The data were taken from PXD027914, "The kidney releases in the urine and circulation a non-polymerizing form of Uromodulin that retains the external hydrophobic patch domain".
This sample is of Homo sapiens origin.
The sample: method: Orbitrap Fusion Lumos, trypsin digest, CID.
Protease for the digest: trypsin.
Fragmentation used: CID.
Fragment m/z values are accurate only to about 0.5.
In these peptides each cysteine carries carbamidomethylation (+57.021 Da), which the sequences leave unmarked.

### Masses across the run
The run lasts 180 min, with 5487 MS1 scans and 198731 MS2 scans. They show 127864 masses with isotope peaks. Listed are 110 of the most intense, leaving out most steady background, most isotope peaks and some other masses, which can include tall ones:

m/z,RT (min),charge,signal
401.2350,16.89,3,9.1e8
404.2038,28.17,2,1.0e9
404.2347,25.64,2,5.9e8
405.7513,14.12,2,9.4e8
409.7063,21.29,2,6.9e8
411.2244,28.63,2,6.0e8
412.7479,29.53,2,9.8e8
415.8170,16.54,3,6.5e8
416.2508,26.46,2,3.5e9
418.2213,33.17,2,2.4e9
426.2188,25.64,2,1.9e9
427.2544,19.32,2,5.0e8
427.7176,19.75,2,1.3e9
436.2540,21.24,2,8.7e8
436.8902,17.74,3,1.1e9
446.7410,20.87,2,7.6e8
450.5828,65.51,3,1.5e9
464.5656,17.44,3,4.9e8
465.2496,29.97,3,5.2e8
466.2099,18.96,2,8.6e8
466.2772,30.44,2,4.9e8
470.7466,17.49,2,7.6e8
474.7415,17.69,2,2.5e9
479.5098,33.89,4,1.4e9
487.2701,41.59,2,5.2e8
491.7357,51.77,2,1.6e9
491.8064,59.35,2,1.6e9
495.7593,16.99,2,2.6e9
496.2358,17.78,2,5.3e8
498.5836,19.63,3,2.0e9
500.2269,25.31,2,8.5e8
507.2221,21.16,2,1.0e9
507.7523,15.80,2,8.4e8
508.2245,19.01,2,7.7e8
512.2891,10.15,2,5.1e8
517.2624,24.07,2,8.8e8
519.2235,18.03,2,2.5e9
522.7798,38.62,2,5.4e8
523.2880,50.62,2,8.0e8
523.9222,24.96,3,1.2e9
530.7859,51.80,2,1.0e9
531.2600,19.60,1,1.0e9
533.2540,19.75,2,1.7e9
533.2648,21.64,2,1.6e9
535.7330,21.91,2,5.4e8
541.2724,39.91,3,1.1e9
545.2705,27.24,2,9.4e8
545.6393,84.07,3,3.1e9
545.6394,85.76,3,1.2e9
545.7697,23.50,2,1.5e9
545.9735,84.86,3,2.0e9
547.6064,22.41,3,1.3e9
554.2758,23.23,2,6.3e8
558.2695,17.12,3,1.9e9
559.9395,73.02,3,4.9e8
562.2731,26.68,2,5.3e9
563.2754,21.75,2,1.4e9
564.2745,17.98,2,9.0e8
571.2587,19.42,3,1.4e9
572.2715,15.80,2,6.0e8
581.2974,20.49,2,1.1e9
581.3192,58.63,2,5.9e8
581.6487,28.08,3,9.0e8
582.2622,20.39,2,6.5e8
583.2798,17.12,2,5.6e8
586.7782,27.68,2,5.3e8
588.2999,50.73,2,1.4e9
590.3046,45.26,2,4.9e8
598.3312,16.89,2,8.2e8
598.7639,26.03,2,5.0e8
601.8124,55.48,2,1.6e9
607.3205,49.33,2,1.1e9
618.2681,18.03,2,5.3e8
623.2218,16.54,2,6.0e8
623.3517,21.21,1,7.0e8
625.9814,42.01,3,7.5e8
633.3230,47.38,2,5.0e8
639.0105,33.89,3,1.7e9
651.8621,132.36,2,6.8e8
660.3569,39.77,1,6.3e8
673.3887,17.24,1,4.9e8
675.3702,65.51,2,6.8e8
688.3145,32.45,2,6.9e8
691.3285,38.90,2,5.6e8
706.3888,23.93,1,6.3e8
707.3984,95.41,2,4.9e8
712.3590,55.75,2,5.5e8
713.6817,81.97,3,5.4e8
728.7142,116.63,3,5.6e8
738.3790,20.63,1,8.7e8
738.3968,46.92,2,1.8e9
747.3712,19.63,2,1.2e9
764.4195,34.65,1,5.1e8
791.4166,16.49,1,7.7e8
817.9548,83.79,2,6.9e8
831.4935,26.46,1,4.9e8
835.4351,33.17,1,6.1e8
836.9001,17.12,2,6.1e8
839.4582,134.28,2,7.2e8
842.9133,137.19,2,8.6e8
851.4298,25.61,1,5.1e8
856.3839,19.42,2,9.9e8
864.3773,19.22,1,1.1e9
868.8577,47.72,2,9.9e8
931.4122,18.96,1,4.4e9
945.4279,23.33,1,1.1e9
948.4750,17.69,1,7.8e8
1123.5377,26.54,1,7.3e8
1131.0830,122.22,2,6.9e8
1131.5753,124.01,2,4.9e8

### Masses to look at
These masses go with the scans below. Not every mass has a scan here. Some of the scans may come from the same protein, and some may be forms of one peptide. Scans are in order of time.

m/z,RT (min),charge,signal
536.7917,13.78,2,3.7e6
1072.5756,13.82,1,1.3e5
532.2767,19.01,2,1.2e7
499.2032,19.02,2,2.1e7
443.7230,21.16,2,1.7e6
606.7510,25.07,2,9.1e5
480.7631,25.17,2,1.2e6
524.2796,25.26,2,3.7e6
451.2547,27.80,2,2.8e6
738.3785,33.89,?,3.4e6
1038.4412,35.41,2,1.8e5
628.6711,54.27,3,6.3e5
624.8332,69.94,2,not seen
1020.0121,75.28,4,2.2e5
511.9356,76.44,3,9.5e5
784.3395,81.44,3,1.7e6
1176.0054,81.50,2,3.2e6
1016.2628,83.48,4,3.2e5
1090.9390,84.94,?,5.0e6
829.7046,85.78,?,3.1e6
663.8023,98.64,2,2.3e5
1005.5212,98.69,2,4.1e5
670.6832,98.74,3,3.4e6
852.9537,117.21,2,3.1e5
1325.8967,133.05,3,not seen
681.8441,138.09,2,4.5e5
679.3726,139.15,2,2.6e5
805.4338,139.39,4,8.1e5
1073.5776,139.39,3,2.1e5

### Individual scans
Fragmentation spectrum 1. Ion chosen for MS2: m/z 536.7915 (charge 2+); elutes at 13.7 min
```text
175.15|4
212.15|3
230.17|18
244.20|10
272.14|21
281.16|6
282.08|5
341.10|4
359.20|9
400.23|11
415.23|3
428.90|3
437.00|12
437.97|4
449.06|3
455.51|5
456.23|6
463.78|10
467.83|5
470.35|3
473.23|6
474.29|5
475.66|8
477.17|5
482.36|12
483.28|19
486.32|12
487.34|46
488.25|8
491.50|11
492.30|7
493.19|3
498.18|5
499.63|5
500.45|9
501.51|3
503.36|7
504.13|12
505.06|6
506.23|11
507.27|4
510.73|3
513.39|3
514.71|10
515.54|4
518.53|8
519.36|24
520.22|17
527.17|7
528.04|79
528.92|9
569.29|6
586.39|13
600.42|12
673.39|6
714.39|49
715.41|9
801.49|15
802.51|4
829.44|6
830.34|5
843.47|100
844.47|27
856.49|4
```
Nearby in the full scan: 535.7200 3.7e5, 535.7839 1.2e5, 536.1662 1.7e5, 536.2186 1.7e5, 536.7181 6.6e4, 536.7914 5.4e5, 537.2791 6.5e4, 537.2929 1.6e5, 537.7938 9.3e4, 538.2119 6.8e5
Assigned peaks:
y(1): 175.15
y(2): 272.14
y(3): 400.23
y(4): 487.34
y(4)(2+): 244.20
y(5): 600.42
y(6): 714.39
y(7): 843.47
y(8)(2+): 486.32
b(2): 230.17
b(3): 359.20
b(4): 473.23
b(5): 586.39
b(6): 673.39
b(7): 801.49
y(4)-17: 470.35
b(2)-18: 212.15
b(4)-17: 456.23
b(5)-17: 569.29
p-18(2+): 528.04
y(4) iso1: 488.25
y(6) iso1: 715.41
b(7) iso1: 802.51
y(7) iso1: 844.47
Candidates:
- TKENISQPR, confident, 99%
Source protein: Pro-epidermal growth factor (EGF, P01133)

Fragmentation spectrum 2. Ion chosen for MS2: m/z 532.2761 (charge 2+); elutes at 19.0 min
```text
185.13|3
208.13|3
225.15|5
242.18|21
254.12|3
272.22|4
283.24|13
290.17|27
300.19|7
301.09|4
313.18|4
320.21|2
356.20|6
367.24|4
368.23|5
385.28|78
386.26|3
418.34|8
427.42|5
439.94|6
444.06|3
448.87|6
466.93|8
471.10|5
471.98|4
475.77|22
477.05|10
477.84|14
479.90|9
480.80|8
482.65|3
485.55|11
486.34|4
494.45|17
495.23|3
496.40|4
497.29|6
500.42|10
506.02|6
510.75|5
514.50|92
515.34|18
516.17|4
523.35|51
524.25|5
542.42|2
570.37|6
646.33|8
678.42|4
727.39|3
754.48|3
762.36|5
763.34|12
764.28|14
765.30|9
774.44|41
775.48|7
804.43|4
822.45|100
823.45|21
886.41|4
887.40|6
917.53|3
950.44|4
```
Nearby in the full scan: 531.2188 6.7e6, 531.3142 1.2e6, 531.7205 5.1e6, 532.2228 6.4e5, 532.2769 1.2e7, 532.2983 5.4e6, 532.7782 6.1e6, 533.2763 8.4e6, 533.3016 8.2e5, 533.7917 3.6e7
Assigned peaks:
y(3): 290.17
y(4): 418.34
y(6): 678.42
y(8): 822.45
y(9): 950.44
y(9)(2+): 475.77
b(2): 242.18
b(4): 386.26
b(6): 646.33
b(7): 774.44
b(9)(2+): 479.90
y(3)-18: 272.22
y(8)-18: 804.43
b(2)-17: 225.15
b(4)-18: 368.23
p-18(2+): 523.35
b(7) iso1: 775.48
y(8) iso1: 823.45
Candidates:
- LQGSM[Oxidation]LKPSS, confident, 99%
Source protein: Pro-epidermal growth factor (EGF, P01133)

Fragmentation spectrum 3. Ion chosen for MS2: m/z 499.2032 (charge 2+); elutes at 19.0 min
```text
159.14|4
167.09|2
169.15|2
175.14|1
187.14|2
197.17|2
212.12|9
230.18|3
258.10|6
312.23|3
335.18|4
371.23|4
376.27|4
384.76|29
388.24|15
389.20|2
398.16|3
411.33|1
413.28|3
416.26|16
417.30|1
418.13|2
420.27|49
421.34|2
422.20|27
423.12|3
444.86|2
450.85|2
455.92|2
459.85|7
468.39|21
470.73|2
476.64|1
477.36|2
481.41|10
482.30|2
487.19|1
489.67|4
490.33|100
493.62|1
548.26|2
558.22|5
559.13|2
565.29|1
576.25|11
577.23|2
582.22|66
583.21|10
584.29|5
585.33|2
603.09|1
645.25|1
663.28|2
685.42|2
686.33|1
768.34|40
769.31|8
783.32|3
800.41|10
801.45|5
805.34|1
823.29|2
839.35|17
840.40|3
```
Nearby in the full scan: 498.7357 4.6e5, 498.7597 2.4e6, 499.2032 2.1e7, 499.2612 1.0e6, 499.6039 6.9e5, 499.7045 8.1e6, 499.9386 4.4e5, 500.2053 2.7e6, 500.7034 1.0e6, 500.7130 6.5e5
Assigned peaks:
y(1): 175.14
y(2): 335.18
y(3): 422.20
y(4): 582.22
y(5): 768.34
y(5)(2+): 384.76
y(6): 839.35
y(6)(2+): 420.27
y(7)(2+): 470.73
b(3): 230.18
b(4): 416.26
b(5): 576.25
b(6): 663.28
b(7): 823.29
b(3)-18: 212.12
b(4)-18: 398.16
b(5)-18: 558.22
a(4): 388.24
a(5): 548.26
p-18(2+): 490.33
b(4) iso1: 417.30
y(3) iso1: 423.12
b(5)-18 iso1: 559.13
b(5) iso1: 577.23
y(4) iso1: 583.21
y(5) iso1: 769.31
y(6) iso1: 840.40
Candidates:
- GTAWCSCR, confident, 99%
Source protein: Pro-epidermal growth factor (EGF, P01133)

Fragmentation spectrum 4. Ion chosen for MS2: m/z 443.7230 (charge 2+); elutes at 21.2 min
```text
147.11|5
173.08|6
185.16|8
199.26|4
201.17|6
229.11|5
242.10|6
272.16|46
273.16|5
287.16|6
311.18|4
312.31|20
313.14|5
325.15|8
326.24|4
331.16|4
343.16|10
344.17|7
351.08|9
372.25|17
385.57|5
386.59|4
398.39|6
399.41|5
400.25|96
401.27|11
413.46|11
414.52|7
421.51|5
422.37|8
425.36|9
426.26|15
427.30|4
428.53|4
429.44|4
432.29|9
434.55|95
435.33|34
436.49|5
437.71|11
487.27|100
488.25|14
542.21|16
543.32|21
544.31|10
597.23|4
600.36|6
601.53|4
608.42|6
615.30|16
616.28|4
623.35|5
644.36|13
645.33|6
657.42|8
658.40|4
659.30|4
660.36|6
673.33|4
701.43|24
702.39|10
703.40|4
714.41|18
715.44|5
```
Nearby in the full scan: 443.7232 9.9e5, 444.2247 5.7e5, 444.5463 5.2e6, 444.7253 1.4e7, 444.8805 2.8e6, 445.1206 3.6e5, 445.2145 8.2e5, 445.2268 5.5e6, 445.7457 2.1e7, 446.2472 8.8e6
Relative to scan 1, this peptide measures about 186.14 Da lighter. The peaks in common include scan 1's y(2), y(4), y(5) and y(6). Shifted by that mass: scan 1's b(3) to 173.08 (b(1) here), b(4) to 287.16 (b(2) here), b(7) to 615.30 (b(5) here).
Assigned peaks:
y(2): 272.16
y(4): 487.27
y(5): 600.36
y(6): 714.41
b(1): 173.08
b(2): 287.16
b(5): 615.30
b(5)-18: 597.23
a(3): 372.25
y(3) or b(3): 400.25
p-18(2+): 434.55
y(4) iso1: 488.25
b(5) iso1: 616.28
y(6) iso1: 715.44
Candidates:
- [Carbamyl]-ENISQPR, fairly confident, 90%
Source protein: Pro-epidermal growth factor (EGF, P01133)

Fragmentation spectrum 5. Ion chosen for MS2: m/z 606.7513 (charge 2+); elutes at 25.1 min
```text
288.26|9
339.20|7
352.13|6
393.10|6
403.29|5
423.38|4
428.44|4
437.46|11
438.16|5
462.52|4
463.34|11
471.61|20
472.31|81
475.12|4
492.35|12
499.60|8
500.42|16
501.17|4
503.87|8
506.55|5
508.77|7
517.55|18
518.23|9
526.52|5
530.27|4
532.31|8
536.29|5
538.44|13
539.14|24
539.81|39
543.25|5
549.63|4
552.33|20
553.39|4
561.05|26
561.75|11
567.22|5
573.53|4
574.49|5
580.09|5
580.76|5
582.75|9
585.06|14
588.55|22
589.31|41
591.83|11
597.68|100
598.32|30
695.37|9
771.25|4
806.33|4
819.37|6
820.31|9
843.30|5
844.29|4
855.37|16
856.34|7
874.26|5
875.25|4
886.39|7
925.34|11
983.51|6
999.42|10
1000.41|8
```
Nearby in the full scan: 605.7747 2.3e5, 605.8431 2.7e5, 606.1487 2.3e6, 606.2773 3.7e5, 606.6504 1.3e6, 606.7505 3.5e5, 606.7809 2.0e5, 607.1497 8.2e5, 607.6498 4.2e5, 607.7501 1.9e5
Assigned peaks:
y(2): 288.26
y(3): 403.29
y(4): 532.31
y(5): 695.37
y(6): 855.37
y(7): 983.51
y(7)(2+): 492.35
b(4): 518.23
b(7): 925.34
b(4)-17: 501.17
p-18(2+): 597.68
y(6) iso1: 856.34
Candidates:
- NDQCYEDIR, fairly confident, 95%
Source protein: Coronin-1B (CORO1B, Q9BR76)

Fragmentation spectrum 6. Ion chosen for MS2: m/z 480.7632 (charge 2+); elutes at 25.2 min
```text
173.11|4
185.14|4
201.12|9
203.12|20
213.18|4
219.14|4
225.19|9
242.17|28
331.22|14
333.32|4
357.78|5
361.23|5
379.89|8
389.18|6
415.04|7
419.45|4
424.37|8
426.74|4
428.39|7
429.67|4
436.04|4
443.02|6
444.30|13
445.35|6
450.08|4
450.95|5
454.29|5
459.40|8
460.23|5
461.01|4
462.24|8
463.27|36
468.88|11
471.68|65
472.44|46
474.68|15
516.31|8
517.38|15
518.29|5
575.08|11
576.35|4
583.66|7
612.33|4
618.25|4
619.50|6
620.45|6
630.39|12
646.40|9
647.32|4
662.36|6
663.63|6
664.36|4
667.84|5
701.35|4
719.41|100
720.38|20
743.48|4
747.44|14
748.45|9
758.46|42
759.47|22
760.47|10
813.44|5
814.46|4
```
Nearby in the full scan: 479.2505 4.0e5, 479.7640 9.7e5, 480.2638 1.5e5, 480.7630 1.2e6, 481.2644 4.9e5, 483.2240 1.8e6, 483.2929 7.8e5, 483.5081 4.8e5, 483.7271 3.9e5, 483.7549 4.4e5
Compared with scan 2, the neutral mass is about 103.03 Da lighter. Recurring here: scan 2's b(2). Moved by the same mass, divided by the ion's charge: scan 2's y(8) to 719.41 (y(7) here), y(9)(2+) to 424.37 (y(8)(2+) here).
Assigned peaks:
y(2): 203.12
y(3): 331.22
y(4): 444.30
y(6): 662.36
y(7): 719.41
y(8)(2+): 424.37
b(2): 242.17
b(5): 517.38
b(6): 630.39
b(7): 758.46
b(7)(2+): 379.89
y(2)-18: 185.14
y(7)-18: 701.35
b(2)-17: 225.19
b(6)-18: 612.33
p-18(2+): 471.68
b(5) iso1: 518.29
y(7) iso1: 720.38
b(7) iso1: 759.47
Candidates:
- LQGSMLKPS, confident, 99%
Source protein: Pro-epidermal growth factor (EGF, P01133)

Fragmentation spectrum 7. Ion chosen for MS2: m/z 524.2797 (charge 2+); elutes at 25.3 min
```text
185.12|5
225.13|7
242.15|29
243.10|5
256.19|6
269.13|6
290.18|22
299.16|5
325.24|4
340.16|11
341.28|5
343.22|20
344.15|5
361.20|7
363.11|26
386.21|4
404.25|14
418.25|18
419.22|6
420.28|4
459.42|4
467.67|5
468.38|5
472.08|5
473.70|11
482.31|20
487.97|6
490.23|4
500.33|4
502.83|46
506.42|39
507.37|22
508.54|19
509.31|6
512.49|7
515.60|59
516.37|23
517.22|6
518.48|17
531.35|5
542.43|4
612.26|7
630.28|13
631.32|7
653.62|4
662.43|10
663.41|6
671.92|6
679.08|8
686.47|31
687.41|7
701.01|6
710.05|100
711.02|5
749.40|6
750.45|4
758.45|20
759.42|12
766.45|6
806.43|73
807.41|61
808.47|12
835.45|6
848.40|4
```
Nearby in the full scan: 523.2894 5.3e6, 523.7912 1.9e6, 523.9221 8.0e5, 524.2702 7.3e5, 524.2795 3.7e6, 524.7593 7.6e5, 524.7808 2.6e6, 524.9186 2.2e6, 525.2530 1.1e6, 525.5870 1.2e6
Against scan 2, the neutral mass is about 15.99 Da lighter. Recurring here: scan 2's b(2), b(4), y(3) and y(4). Moved by the same mass: scan 2's b(6) to 630.28, b(7) to 758.45, y(6) to 662.43, y(8) to 806.43.
Assigned peaks:
y(3): 290.18
y(4): 418.25
y(5): 531.35
y(6): 662.43
y(7): 749.40
y(8): 806.43
b(2): 242.15
b(3): 299.16
b(4): 386.21
b(6): 630.28
b(7): 758.45
b(2)-17: 225.13
b(5)-17: 500.33
b(6)-18: 612.26
p-18(2+): 515.60
y(4) iso1: 419.22
b(6) iso1: 631.32
b(7) iso1: 759.42
Candidates:
- LQGSMLKPSS, confident, 99%
Source protein: Pro-epidermal growth factor (EGF, P01133)

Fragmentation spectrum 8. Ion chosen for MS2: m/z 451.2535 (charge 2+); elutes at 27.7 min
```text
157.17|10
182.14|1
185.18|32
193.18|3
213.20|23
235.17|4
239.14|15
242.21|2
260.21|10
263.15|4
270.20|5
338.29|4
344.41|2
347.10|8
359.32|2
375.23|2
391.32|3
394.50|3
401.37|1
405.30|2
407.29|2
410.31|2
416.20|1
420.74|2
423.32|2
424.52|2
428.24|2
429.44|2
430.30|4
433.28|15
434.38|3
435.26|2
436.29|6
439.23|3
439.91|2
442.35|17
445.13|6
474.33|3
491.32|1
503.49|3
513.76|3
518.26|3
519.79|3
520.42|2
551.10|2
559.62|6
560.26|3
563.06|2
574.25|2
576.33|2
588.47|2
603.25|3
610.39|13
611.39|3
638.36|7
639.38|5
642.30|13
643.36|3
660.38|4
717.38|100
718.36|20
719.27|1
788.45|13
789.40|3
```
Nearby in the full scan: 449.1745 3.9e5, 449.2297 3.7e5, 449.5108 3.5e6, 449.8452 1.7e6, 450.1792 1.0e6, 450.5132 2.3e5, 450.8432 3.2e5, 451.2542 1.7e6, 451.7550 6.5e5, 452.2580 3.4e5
Assigned peaks:
y(2): 260.21
y(3): 375.23
y(4): 474.33
y(6): 660.38
y(7): 717.38
y(8): 788.45
b(2): 185.18
b(5): 428.24
b(7): 642.30
a(2): 157.17
p-18(2+): 442.35
y(7) iso1: 718.36
y(8) iso1: 789.40
Candidates:
- LAGGEVDLK, confident, 99%
Source protein: Pro-epidermal growth factor (EGF, P01133)

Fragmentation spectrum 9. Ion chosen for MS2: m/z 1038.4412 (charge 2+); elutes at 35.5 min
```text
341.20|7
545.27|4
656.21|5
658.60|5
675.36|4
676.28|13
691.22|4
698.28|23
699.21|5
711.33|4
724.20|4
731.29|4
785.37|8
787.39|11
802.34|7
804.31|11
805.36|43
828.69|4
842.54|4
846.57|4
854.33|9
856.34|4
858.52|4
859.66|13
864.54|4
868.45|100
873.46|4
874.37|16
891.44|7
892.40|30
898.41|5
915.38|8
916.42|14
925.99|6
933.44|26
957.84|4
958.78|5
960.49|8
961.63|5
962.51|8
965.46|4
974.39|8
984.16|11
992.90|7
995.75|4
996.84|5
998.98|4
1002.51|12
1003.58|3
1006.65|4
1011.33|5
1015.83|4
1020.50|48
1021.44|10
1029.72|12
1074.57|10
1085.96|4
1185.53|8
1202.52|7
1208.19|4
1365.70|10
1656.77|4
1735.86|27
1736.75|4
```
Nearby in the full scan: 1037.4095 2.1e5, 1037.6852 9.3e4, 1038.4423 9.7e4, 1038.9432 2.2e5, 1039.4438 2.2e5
Assigned peaks:
y(8): 960.49
y(9): 1074.57
y(11): 1365.70
y(14): 1735.86
y(14)(2+): 868.45
y(15)(2+): 925.99
b(4): 341.20
b(7): 711.33
b(8): 874.37
b(9): 1002.51
b(15): 1656.77
b(17)(2+): 965.46
y(10)-17: 1185.53
y(14)-18(2+): 859.66
b(8)-18: 856.34
p-18(2+): 1029.72
b(9) iso1: 1003.58
y(14) iso1: 1736.75
Candidates:
- PGADPCLYQNGGCEHICK, confident, 99%
Source protein: Pro-epidermal growth factor (EGF, P01133)

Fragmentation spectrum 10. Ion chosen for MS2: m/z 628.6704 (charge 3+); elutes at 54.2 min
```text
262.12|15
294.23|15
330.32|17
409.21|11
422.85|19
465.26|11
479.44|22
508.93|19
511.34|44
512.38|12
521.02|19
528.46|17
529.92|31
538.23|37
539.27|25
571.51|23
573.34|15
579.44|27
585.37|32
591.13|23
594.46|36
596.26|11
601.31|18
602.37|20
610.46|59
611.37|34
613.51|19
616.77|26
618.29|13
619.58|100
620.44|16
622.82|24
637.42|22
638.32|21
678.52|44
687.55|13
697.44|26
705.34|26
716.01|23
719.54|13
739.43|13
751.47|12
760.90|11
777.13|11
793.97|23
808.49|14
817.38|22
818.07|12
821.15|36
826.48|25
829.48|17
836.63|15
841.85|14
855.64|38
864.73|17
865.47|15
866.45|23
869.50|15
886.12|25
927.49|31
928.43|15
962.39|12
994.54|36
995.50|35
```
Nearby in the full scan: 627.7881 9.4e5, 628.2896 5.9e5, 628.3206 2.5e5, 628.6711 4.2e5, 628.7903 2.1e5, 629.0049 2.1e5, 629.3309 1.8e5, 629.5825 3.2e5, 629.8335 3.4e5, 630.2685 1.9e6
Assigned peaks:
y(5): 511.34
y(6): 610.46
y(7): 697.44
y(8): 826.48
y(9): 927.49
y(14)(2+): 760.90
y(15)(2+): 817.38
y(16)(2+): 886.12
b(7)(2+): 422.85
b(8)(2+): 479.44
b(9)(2+): 529.92
b(10)(2+): 594.46
b(12)(2+): 687.55
b(13)(2+): 716.01
b(15)(2+): 821.15
b(16)(2+): 869.50
b(12)-18(2+): 678.52
y(10)(2+) or b(9)-18(2+): 521.02
y(8)-18 or y(15)-18(2+): 808.49
p-18(3+): 622.82
y(5) iso1: 512.38
y(9) iso1: 928.43
Candidates:
- LHINHN[Deamidated]NLTESVGPLPK, tentative, 40%
- LHINHNN[Deamidated]LTESVGPLPK, doubtful, 35%
- LHIN[Deamidated]HNNLTESVGPLPK, doubtful, 20%
The peaks do not settle the modification site.
Source protein: Lumican (LUM, P51884)

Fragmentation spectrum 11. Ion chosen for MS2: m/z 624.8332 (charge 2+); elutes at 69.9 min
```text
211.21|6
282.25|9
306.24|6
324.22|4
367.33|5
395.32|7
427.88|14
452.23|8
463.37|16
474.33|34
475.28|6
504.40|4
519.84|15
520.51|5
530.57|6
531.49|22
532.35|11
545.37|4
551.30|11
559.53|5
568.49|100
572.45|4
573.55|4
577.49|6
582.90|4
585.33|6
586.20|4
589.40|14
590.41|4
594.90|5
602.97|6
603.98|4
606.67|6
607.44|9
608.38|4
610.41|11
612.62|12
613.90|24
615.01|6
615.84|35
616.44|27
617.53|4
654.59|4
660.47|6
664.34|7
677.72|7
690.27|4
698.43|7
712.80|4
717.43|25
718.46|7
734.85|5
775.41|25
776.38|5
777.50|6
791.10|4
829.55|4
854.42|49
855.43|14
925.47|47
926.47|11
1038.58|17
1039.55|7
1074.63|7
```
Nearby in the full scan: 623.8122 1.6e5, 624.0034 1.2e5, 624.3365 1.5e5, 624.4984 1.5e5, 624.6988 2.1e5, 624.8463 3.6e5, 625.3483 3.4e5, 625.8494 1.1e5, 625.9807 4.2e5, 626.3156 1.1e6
Assigned peaks:
y(3): 452.23
y(4): 551.30
y(5): 664.34
y(6): 777.50
y(10)(2+): 568.49
b(6): 585.33
b(7): 698.43
b(10): 1074.63
b(2)-18: 211.21
p-18(2+): 615.84
Candidates:
- LDGGELIVNYR, confident, 98%
Source protein: Galactose mutarotase (GALM, Q96C23)

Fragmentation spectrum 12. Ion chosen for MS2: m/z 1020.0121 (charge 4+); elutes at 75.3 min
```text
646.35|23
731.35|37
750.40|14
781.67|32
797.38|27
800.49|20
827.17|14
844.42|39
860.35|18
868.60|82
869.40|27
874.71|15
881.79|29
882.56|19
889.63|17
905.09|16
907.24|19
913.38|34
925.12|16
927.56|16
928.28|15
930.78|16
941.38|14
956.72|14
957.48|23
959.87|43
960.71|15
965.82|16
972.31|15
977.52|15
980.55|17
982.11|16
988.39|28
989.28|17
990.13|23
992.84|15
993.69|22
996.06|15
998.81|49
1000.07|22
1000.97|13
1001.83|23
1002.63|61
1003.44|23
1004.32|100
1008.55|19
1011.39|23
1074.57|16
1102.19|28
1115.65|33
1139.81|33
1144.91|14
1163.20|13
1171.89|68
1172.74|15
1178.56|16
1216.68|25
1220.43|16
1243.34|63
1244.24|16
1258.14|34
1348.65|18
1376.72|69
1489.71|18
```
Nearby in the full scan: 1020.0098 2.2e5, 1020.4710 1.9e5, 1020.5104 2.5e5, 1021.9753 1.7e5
Assigned peaks:
y(9): 1074.57
y(14)(2+): 868.60
y(17)(2+): 990.13
y(22)(2+): 1243.34
y(31)(3+): 1144.91
b(6): 646.35
b(19)(2+): 1001.83
b(23)(2+): 1171.89
b(23)(3+): 781.67
b(24)(2+): 1220.43
Candidates:
- LQGSM[Oxidation]LKPSSLVVVHPLAKPGADPCLYQNGGCEHICK, fairly confident, 90%
Source protein: Pro-epidermal growth factor (EGF, P01133)

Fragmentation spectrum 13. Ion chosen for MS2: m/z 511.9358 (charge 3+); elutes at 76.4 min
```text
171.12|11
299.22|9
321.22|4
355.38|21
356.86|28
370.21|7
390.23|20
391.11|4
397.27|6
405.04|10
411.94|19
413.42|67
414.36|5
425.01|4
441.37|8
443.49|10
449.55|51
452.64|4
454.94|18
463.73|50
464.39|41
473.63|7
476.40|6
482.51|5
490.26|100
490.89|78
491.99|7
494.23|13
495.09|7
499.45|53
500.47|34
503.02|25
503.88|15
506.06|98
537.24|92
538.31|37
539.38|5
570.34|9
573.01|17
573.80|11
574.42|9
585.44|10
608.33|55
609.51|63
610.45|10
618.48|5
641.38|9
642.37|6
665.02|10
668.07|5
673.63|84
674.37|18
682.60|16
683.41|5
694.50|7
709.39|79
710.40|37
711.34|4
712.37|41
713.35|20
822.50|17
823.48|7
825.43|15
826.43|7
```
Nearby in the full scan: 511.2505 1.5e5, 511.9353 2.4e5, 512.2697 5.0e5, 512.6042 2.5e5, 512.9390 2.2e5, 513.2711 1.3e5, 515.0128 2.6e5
Assigned peaks:
y(5): 608.33
y(6): 709.39
y(6)(2+): 355.38
y(7): 822.50
y(7)(2+): 411.94
b(4): 494.23
b(5): 641.38
b(5)(2+): 321.22
b(6): 712.37
b(6)(2+): 356.86
b(7): 825.43
b(7)(2+): 413.42
b(8)(2+): 463.73
b(9)(2+): 537.24
b(3)-17: 390.23
b(8)-18(2+): 454.94
p-18(3+): 506.06
b(3)-17 iso1: 391.11
y(6) iso1: 710.40
b(6) iso1: 713.35
y(7) iso1: 823.48
b(7) iso1: 826.43
Candidates:
- M[Oxidation]KMSFALTFRSAK, tentative, 50%
- MKM[Oxidation]SFALTFRSAK, tentative, 50%
The peaks do not settle the modification site.
Source protein: NAD-dependent protein lipoamidase sirtuin-4, mitochondrial (SIRT4, Q9Y6E7)

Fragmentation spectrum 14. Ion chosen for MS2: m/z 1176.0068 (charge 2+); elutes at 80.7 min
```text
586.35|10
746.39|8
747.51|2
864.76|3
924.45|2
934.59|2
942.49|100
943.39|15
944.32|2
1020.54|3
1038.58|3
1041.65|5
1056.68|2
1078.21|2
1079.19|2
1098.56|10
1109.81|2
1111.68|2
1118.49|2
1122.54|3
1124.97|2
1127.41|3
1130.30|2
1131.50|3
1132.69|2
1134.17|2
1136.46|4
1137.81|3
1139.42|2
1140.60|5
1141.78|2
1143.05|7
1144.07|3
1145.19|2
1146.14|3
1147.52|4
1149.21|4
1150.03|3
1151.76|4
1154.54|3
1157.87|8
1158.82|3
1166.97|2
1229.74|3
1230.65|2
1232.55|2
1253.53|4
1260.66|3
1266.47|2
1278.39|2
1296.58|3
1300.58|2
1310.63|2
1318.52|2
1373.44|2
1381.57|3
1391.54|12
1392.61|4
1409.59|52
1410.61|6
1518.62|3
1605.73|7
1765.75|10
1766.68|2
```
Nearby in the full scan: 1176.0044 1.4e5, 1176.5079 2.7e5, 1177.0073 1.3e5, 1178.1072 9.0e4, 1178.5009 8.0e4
Assigned peaks:
y(6): 586.35
y(7): 746.39
y(9): 942.49
y(10): 1041.65
y(11): 1098.56
y(12): 1229.74
b(9): 1122.54
b(10): 1253.53
b(11): 1310.63
b(12): 1409.59
b(14): 1605.73
b(15): 1765.75
y(9)-18: 924.45
b(12)-18: 1391.54
a(12): 1381.57
y(7) iso1: 747.51
y(9) iso1: 943.39
y(12) iso1: 1230.65
b(12)-18 iso1: 1392.61
b(12) iso1: 1410.61
b(15) iso1: 1766.68
Candidates:
- LCSDIDECEMGVPVCPPASSK, fairly confident, 90%
Source protein: Pro-epidermal growth factor (EGF, P01133)

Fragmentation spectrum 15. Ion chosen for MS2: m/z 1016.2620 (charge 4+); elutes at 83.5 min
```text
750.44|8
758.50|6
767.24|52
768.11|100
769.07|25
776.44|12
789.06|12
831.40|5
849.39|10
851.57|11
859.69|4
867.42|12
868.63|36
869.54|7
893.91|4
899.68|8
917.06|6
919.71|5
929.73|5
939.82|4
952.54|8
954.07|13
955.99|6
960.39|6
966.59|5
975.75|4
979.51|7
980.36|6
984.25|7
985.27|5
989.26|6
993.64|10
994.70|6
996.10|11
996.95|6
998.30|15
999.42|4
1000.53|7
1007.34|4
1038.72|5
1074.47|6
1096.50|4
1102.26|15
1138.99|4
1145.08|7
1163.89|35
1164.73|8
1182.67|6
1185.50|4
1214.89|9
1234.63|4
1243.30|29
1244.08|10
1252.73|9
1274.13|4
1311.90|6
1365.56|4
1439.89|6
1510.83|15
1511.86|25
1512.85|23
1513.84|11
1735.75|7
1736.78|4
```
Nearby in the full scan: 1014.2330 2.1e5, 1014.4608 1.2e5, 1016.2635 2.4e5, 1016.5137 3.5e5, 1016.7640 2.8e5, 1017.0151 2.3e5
Assigned peaks:
y(8): 960.39
y(9): 1074.47
y(11): 1365.56
y(14): 1735.75
y(14)(2+): 868.63
y(18)(2+): 1038.72
y(22)(2+): 1243.30
y(23)(2+): 1311.90
b(7): 758.50
b(14): 1439.89
b(15)(2+): 789.06
b(18)(2+): 929.73
b(19)(2+): 993.64
b(23)(2+): 1163.89
b(23)(3+): 776.44
b(27)(3+): 954.07
b(34)(3+): 1214.89
b(35)(3+): 1252.73
y(30)(3+) or y(19)(2+): 1102.26
y(14) iso1: 1736.78
Candidates:
- LQGSMLKPSSLVVVHPLAKPGADPCLYQNGGCEHICK isolated at M+1, fairly confident, 90%
Source protein: Pro-epidermal growth factor (EGF, P01133)

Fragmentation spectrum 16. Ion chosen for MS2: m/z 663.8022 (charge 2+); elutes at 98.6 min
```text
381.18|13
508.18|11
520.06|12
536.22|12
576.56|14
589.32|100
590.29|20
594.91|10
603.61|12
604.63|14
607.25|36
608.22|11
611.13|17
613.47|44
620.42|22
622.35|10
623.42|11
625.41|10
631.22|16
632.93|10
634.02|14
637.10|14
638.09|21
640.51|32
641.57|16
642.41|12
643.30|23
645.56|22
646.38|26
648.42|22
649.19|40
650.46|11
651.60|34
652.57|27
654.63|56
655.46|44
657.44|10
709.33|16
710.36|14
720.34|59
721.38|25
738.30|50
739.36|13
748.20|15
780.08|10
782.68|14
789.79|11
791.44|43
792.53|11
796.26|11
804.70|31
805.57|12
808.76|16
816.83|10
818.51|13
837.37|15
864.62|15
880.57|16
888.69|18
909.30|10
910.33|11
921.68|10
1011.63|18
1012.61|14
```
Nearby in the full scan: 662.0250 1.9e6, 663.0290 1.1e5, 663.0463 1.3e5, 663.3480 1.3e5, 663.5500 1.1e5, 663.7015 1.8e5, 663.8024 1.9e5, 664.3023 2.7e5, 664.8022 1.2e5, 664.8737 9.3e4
Assigned peaks:
y(5): 589.32
y(6): 720.34
y(7): 791.44
b(4): 536.22
b(5): 607.25
b(6): 738.30
a(4): 508.18
p-18(2+): 654.63
y(5) iso1: 590.29
b(5) iso1: 608.22
y(6) iso1: 721.38
b(6) iso1: 739.36
y(7) iso1: 792.53
Candidates:
- FSDWAMPSVMR, leaning, 75%
Source protein: Pro-epidermal growth factor (EGF, P01133), if the peptide is right

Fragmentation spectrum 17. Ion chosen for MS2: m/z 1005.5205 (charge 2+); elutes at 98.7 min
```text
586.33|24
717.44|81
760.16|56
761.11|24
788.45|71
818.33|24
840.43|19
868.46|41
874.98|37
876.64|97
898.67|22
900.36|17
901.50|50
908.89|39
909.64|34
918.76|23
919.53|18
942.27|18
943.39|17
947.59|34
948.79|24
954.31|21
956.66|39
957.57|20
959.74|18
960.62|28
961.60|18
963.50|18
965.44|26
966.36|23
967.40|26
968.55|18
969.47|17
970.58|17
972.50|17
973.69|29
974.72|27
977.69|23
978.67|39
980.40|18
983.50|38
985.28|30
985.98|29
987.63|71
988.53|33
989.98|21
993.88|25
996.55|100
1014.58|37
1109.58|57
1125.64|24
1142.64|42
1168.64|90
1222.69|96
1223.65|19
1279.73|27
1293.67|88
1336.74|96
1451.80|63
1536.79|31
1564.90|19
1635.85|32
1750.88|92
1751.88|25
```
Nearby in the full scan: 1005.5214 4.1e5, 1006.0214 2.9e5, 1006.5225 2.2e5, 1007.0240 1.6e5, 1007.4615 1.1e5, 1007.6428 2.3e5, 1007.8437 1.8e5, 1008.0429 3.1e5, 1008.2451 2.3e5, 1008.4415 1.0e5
Compared with scan 8, the neutral mass is about 1108.53 Da heavier. Recurring here: scan 8's y(7) and y(8). Shifted by that mass: scan 8's b(2) to 1293.67 (b(12) here), b(5) to 1536.79 (b(15) here), b(7) to 1750.88 (b(17) here).
Assigned peaks:
y(7): 717.44
y(8): 788.45
y(9): 901.50
y(10): 1014.58
y(11): 1142.64
y(12): 1279.73
y(13): 1336.74
y(14): 1451.80
y(15): 1564.90
y(17)(2+): 874.98
b(8): 868.46
b(10): 1109.58
b(11): 1222.69
b(12): 1293.67
b(15): 1536.79
b(17): 1750.88
y(5)-17: 586.33
y(11)-17: 1125.64
a(8): 840.43
y(16) or b(16): 1635.85
p-18(2+): 996.55
b(11) iso1: 1223.65
b(17) iso1: 1751.88
Candidates:
- TCLALDGHQLLAGGEVDLK, confident, 99%
Source protein: Pro-epidermal growth factor (EGF, P01133)

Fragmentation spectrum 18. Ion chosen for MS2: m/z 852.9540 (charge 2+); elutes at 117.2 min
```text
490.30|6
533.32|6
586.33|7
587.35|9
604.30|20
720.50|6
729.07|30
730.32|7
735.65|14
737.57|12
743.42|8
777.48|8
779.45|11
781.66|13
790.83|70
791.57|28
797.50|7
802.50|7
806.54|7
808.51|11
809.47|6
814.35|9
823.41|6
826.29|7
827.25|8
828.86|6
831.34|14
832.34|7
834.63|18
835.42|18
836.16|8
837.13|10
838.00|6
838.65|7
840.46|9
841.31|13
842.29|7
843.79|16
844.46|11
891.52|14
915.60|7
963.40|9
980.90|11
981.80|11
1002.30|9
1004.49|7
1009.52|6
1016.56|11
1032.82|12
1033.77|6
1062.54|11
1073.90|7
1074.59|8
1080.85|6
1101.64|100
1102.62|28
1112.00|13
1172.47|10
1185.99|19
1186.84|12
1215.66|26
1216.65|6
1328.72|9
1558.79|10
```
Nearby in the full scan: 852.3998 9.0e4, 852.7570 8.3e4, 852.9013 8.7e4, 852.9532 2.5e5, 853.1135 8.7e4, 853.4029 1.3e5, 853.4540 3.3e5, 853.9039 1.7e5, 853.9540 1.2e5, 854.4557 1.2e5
Assigned peaks:
y(8): 891.52
y(9): 1004.49
y(10): 1101.64
y(11): 1215.66
y(12): 1328.72
y(13)(2+): 729.07
y(14)(2+): 802.50
b(4): 490.30
b(5): 604.30
b(7): 814.35
b(8): 915.60
b(14): 1558.79
b(5)-18: 586.33
b(5)-17: 587.35
b(7)-17: 797.50
p-18(2+): 843.79
y(10) iso1: 1102.62
y(11) iso1: 1216.65
Candidates:
- TFQLNPITGDMQLVK, confident, 99%
Source protein: Protocadherin beta-3 (PCDHB3, Q9Y5E6)

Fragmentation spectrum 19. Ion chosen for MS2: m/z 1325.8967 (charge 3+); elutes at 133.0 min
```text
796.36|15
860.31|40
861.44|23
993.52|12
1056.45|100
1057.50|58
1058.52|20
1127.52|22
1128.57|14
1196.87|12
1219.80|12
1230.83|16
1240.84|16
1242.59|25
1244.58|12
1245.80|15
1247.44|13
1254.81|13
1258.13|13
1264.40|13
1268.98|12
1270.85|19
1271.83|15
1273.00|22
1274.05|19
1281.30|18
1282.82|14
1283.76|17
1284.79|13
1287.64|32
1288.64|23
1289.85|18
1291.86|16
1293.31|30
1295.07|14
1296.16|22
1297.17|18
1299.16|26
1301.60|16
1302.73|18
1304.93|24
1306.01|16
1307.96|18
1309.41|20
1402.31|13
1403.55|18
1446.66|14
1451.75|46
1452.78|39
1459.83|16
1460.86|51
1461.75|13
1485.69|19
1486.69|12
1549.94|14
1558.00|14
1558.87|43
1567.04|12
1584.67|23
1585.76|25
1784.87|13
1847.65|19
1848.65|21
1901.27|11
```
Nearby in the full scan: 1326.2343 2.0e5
Assigned peaks:
y(7): 860.31
y(9): 1056.45
y(10): 1127.52
y(16): 1848.65
y(23)(2+): 1302.73
y(34)(3+): 1293.31
b(13): 1485.69
b(14): 1584.67
b(16): 1784.87
b(26)(2+): 1460.86
b(28)(2+): 1558.87
b(34)(2+): 1901.27
b(26)-18(2+): 1451.75
b(23)(2+) or y(11): 1287.64
y(7) iso1: 861.44
y(9) iso1: 1057.50
y(10) iso1: 1128.57
b(13) iso1: 1486.69
b(14) iso1: 1585.76
Candidates:
- VSEDN[Deamidated]ITESQHMLVAEIMVSDQ[Deamidated]DDCAPVGCSM[Oxidation]YAR, tentative, 45%
- VSEDNITESQ[Deamidated]HMLVAEIMVSDQ[Deamidated]DDCAPVGCSM[Oxidation]YAR, doubtful, 15%
- VSEDN[Deamidated]ITESQ[Deamidated]HMLVAEIMVSDQDDCAPVGCSM[Oxidation]YAR, doubtful, 15%
The peaks do not settle the modification site.
Source protein: Pro-epidermal growth factor (EGF, P01133), if the peptide is right

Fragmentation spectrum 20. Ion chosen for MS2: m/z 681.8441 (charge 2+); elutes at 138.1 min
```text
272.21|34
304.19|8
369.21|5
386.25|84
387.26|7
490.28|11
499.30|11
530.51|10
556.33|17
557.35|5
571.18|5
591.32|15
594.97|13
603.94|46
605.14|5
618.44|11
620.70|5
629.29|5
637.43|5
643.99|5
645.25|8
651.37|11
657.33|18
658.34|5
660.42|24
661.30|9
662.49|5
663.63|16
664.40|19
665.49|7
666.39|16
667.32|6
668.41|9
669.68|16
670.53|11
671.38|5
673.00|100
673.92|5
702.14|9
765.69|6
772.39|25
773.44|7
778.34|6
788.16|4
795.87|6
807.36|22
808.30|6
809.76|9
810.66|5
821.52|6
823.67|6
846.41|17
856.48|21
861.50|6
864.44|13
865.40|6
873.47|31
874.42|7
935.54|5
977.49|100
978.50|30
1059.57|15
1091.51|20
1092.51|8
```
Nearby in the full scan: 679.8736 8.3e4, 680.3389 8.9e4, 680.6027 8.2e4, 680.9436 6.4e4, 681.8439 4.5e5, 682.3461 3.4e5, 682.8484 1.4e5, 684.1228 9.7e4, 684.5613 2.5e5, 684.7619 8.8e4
Assigned peaks:
y(2): 272.21
y(3): 386.25
y(4): 499.30
y(5): 556.33
y(6): 657.33
y(7): 772.39
y(8): 873.47
y(9): 1059.57
y(9)(2+): 530.51
y(10)(2+): 603.94
b(2): 304.19
b(3): 490.28
b(4): 591.32
b(6): 807.36
b(7): 864.44
b(8): 977.49
b(9): 1091.51
y(3)-17: 369.21
y(8)-17: 856.48
b(7)-18: 846.41
p-18(2+): 673.00
y(3) iso1: 387.26
y(5) iso1: 557.35
y(6) iso1: 658.34
y(7) iso1: 773.44
b(6) iso1: 808.30
b(7) iso1: 865.40
y(8) iso1: 874.42
b(8) iso1: 978.50
b(9) iso1: 1092.51
Candidates:
- [Carbamyl]-LFWTDTGINPR, fairly confident, 90%
Source protein: Pro-epidermal growth factor (EGF, P01133)

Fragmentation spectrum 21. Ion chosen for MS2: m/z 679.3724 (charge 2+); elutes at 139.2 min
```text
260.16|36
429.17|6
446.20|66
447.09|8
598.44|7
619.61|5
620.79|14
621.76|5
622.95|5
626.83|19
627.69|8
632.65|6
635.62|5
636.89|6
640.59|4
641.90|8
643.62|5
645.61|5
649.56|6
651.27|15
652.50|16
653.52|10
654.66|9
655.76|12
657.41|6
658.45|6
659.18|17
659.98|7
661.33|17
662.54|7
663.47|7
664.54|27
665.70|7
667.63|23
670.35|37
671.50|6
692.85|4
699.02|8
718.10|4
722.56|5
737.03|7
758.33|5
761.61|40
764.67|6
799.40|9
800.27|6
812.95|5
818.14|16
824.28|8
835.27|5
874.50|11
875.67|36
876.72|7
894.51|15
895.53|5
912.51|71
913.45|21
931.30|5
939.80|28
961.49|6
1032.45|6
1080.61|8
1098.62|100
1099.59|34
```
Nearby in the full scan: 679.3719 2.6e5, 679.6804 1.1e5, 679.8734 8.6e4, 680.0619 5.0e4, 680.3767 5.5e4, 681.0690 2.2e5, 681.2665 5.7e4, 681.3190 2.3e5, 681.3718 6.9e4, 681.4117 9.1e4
Assigned peaks:
y(3): 260.16
y(4): 446.20
y(8): 874.50
y(9): 961.49
y(10): 1032.45
b(8): 799.40
b(9): 912.51
b(10): 1098.62
b(9)-18: 894.51
b(10)-18: 1080.61
p-18(2+): 670.35
y(4) iso1: 447.09
b(8) iso1: 800.27
b(9)-18 iso1: 895.53
b(9) iso1: 913.45
b(10) iso1: 1099.59
Candidates:
- LVIASSDLIWPSG, confident, 99%
Source protein: Pro-epidermal growth factor (EGF, P01133)

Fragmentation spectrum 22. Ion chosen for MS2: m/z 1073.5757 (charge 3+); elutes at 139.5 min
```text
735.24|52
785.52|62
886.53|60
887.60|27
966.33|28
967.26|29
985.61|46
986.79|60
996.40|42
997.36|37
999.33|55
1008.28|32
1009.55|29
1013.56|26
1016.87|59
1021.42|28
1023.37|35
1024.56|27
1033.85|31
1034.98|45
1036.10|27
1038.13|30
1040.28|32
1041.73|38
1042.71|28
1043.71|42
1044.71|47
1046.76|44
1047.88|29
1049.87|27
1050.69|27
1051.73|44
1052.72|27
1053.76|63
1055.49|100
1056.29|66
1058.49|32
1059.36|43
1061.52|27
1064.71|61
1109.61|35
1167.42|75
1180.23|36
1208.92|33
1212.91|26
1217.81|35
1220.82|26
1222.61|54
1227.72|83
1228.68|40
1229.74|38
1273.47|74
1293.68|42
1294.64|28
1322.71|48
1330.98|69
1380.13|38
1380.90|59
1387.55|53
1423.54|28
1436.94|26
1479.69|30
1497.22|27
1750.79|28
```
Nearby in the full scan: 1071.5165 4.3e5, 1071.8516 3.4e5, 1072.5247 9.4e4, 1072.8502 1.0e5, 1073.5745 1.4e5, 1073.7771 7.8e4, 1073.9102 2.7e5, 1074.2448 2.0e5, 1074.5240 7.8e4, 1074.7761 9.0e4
Relative to scan 17, the neutral mass is about 1208.68 Da heavier. Recurring here: that scan's b(10), b(11), b(12) and b(17). Moved by the same mass, divided by the ion's charge: that scan's y(17)(2+) to 1479.69 (y(28)(2+) here).
Assigned peaks:
y(7): 785.52
y(8): 886.53
y(9): 985.61
y(11): 1227.72
y(19)(2+): 999.33
y(20)(2+): 1055.49
y(24)(2+): 1273.47
y(25)(2+): 1330.98
y(26)(2+): 1387.55
y(28)(2+): 1479.69
y(28)(3+): 986.79
b(10): 1109.61
b(11): 1222.61
b(12): 1293.68
b(17): 1750.79
b(20)(2+): 1053.76
b(23)(2+): 1217.81
b(25)(2+): 1322.71
b(26)(2+): 1380.13
b(27)(2+): 1436.94
b(9) or b(19)(2+): 996.40
y(8) iso1: 887.60
y(11) iso1: 1228.68
b(12) iso1: 1294.64
Candidates:
- TCLALDGHQLLAGGEVDLKNQVTPLDILSK, confident, 99%
Source protein: Pro-epidermal growth factor (EGF, P01133)

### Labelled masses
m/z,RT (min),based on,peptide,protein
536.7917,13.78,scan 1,TKENISQPR,EGF
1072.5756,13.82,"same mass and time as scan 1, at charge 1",TKENISQPR,EGF
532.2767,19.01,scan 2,LQGSM[Oxidation]LKPSS,EGF
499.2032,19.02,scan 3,GTAWCSCR,EGF
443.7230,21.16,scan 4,[Carbamyl]-ENISQPR,EGF
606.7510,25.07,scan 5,NDQCYEDIR,CORO1B
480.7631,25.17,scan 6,LQGSMLKPS,EGF
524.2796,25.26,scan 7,LQGSMLKPSS,EGF
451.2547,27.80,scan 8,LAGGEVDLK,EGF
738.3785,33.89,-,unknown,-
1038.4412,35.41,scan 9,PGADPCLYQNGGCEHICK,EGF
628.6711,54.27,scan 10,LHINHN[Deamidated]NLTESVGPLPK (site uncertain),LUM
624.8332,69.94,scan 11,LDGGELIVNYR,GALM
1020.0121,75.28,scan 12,LQGSM[Oxidation]LKPSSLVVVHPLAKPGADPCLYQNGGCEHICK,EGF
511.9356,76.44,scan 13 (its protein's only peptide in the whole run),M[Oxidation]KMSFALTFRSAK (site uncertain),SIRT4 (rests on one peptide)
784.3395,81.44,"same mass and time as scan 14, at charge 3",LCSDIDECEMGVPVCPPASSK,EGF
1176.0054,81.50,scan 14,LCSDIDECEMGVPVCPPASSK,EGF
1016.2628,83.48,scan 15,LQGSMLKPSSLVVVHPLAKPGADPCLYQNGGCEHICK isolated at M+1,EGF
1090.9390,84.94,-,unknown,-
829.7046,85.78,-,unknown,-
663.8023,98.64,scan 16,FSDWAMPSVMR (uncertain),"EGF, if the peptide is right"
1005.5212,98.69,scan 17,TCLALDGHQLLAGGEVDLK,EGF
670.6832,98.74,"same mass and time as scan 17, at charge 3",TCLALDGHQLLAGGEVDLK,EGF
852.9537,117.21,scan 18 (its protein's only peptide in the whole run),TFQLNPITGDMQLVK,PCDHB3 (rests on one peptide)
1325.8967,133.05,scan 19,VSEDN[Deamidated]ITESQHMLVAEIMVSDQ[Deamidated]DDCAPVGCSM[Oxidation]YAR (only a guess),"EGF, if the peptide is right"
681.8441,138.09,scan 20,[Carbamyl]-LFWTDTGINPR,EGF
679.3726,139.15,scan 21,LVIASSDLIWPSG,EGF
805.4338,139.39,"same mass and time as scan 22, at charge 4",TCLALDGHQLLAGGEVDLKNQVTPLDILSK,EGF
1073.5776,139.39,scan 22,TCLALDGHQLLAGGEVDLKNQVTPLDILSK,EGF

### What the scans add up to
- Scans 1, 2, 3, 4, 6, 7, 8, 9, 12, 14, 15, 17, 20, 21 and 22: 13 peptides of Pro-epidermal growth factor (EGF, P01133). These scans cover residues 593-601, 612-622, 634-646, 721-757, 761-768, 779-808 and 867-887 of its 1207 residues. Scans 16 and 19 may belong here too.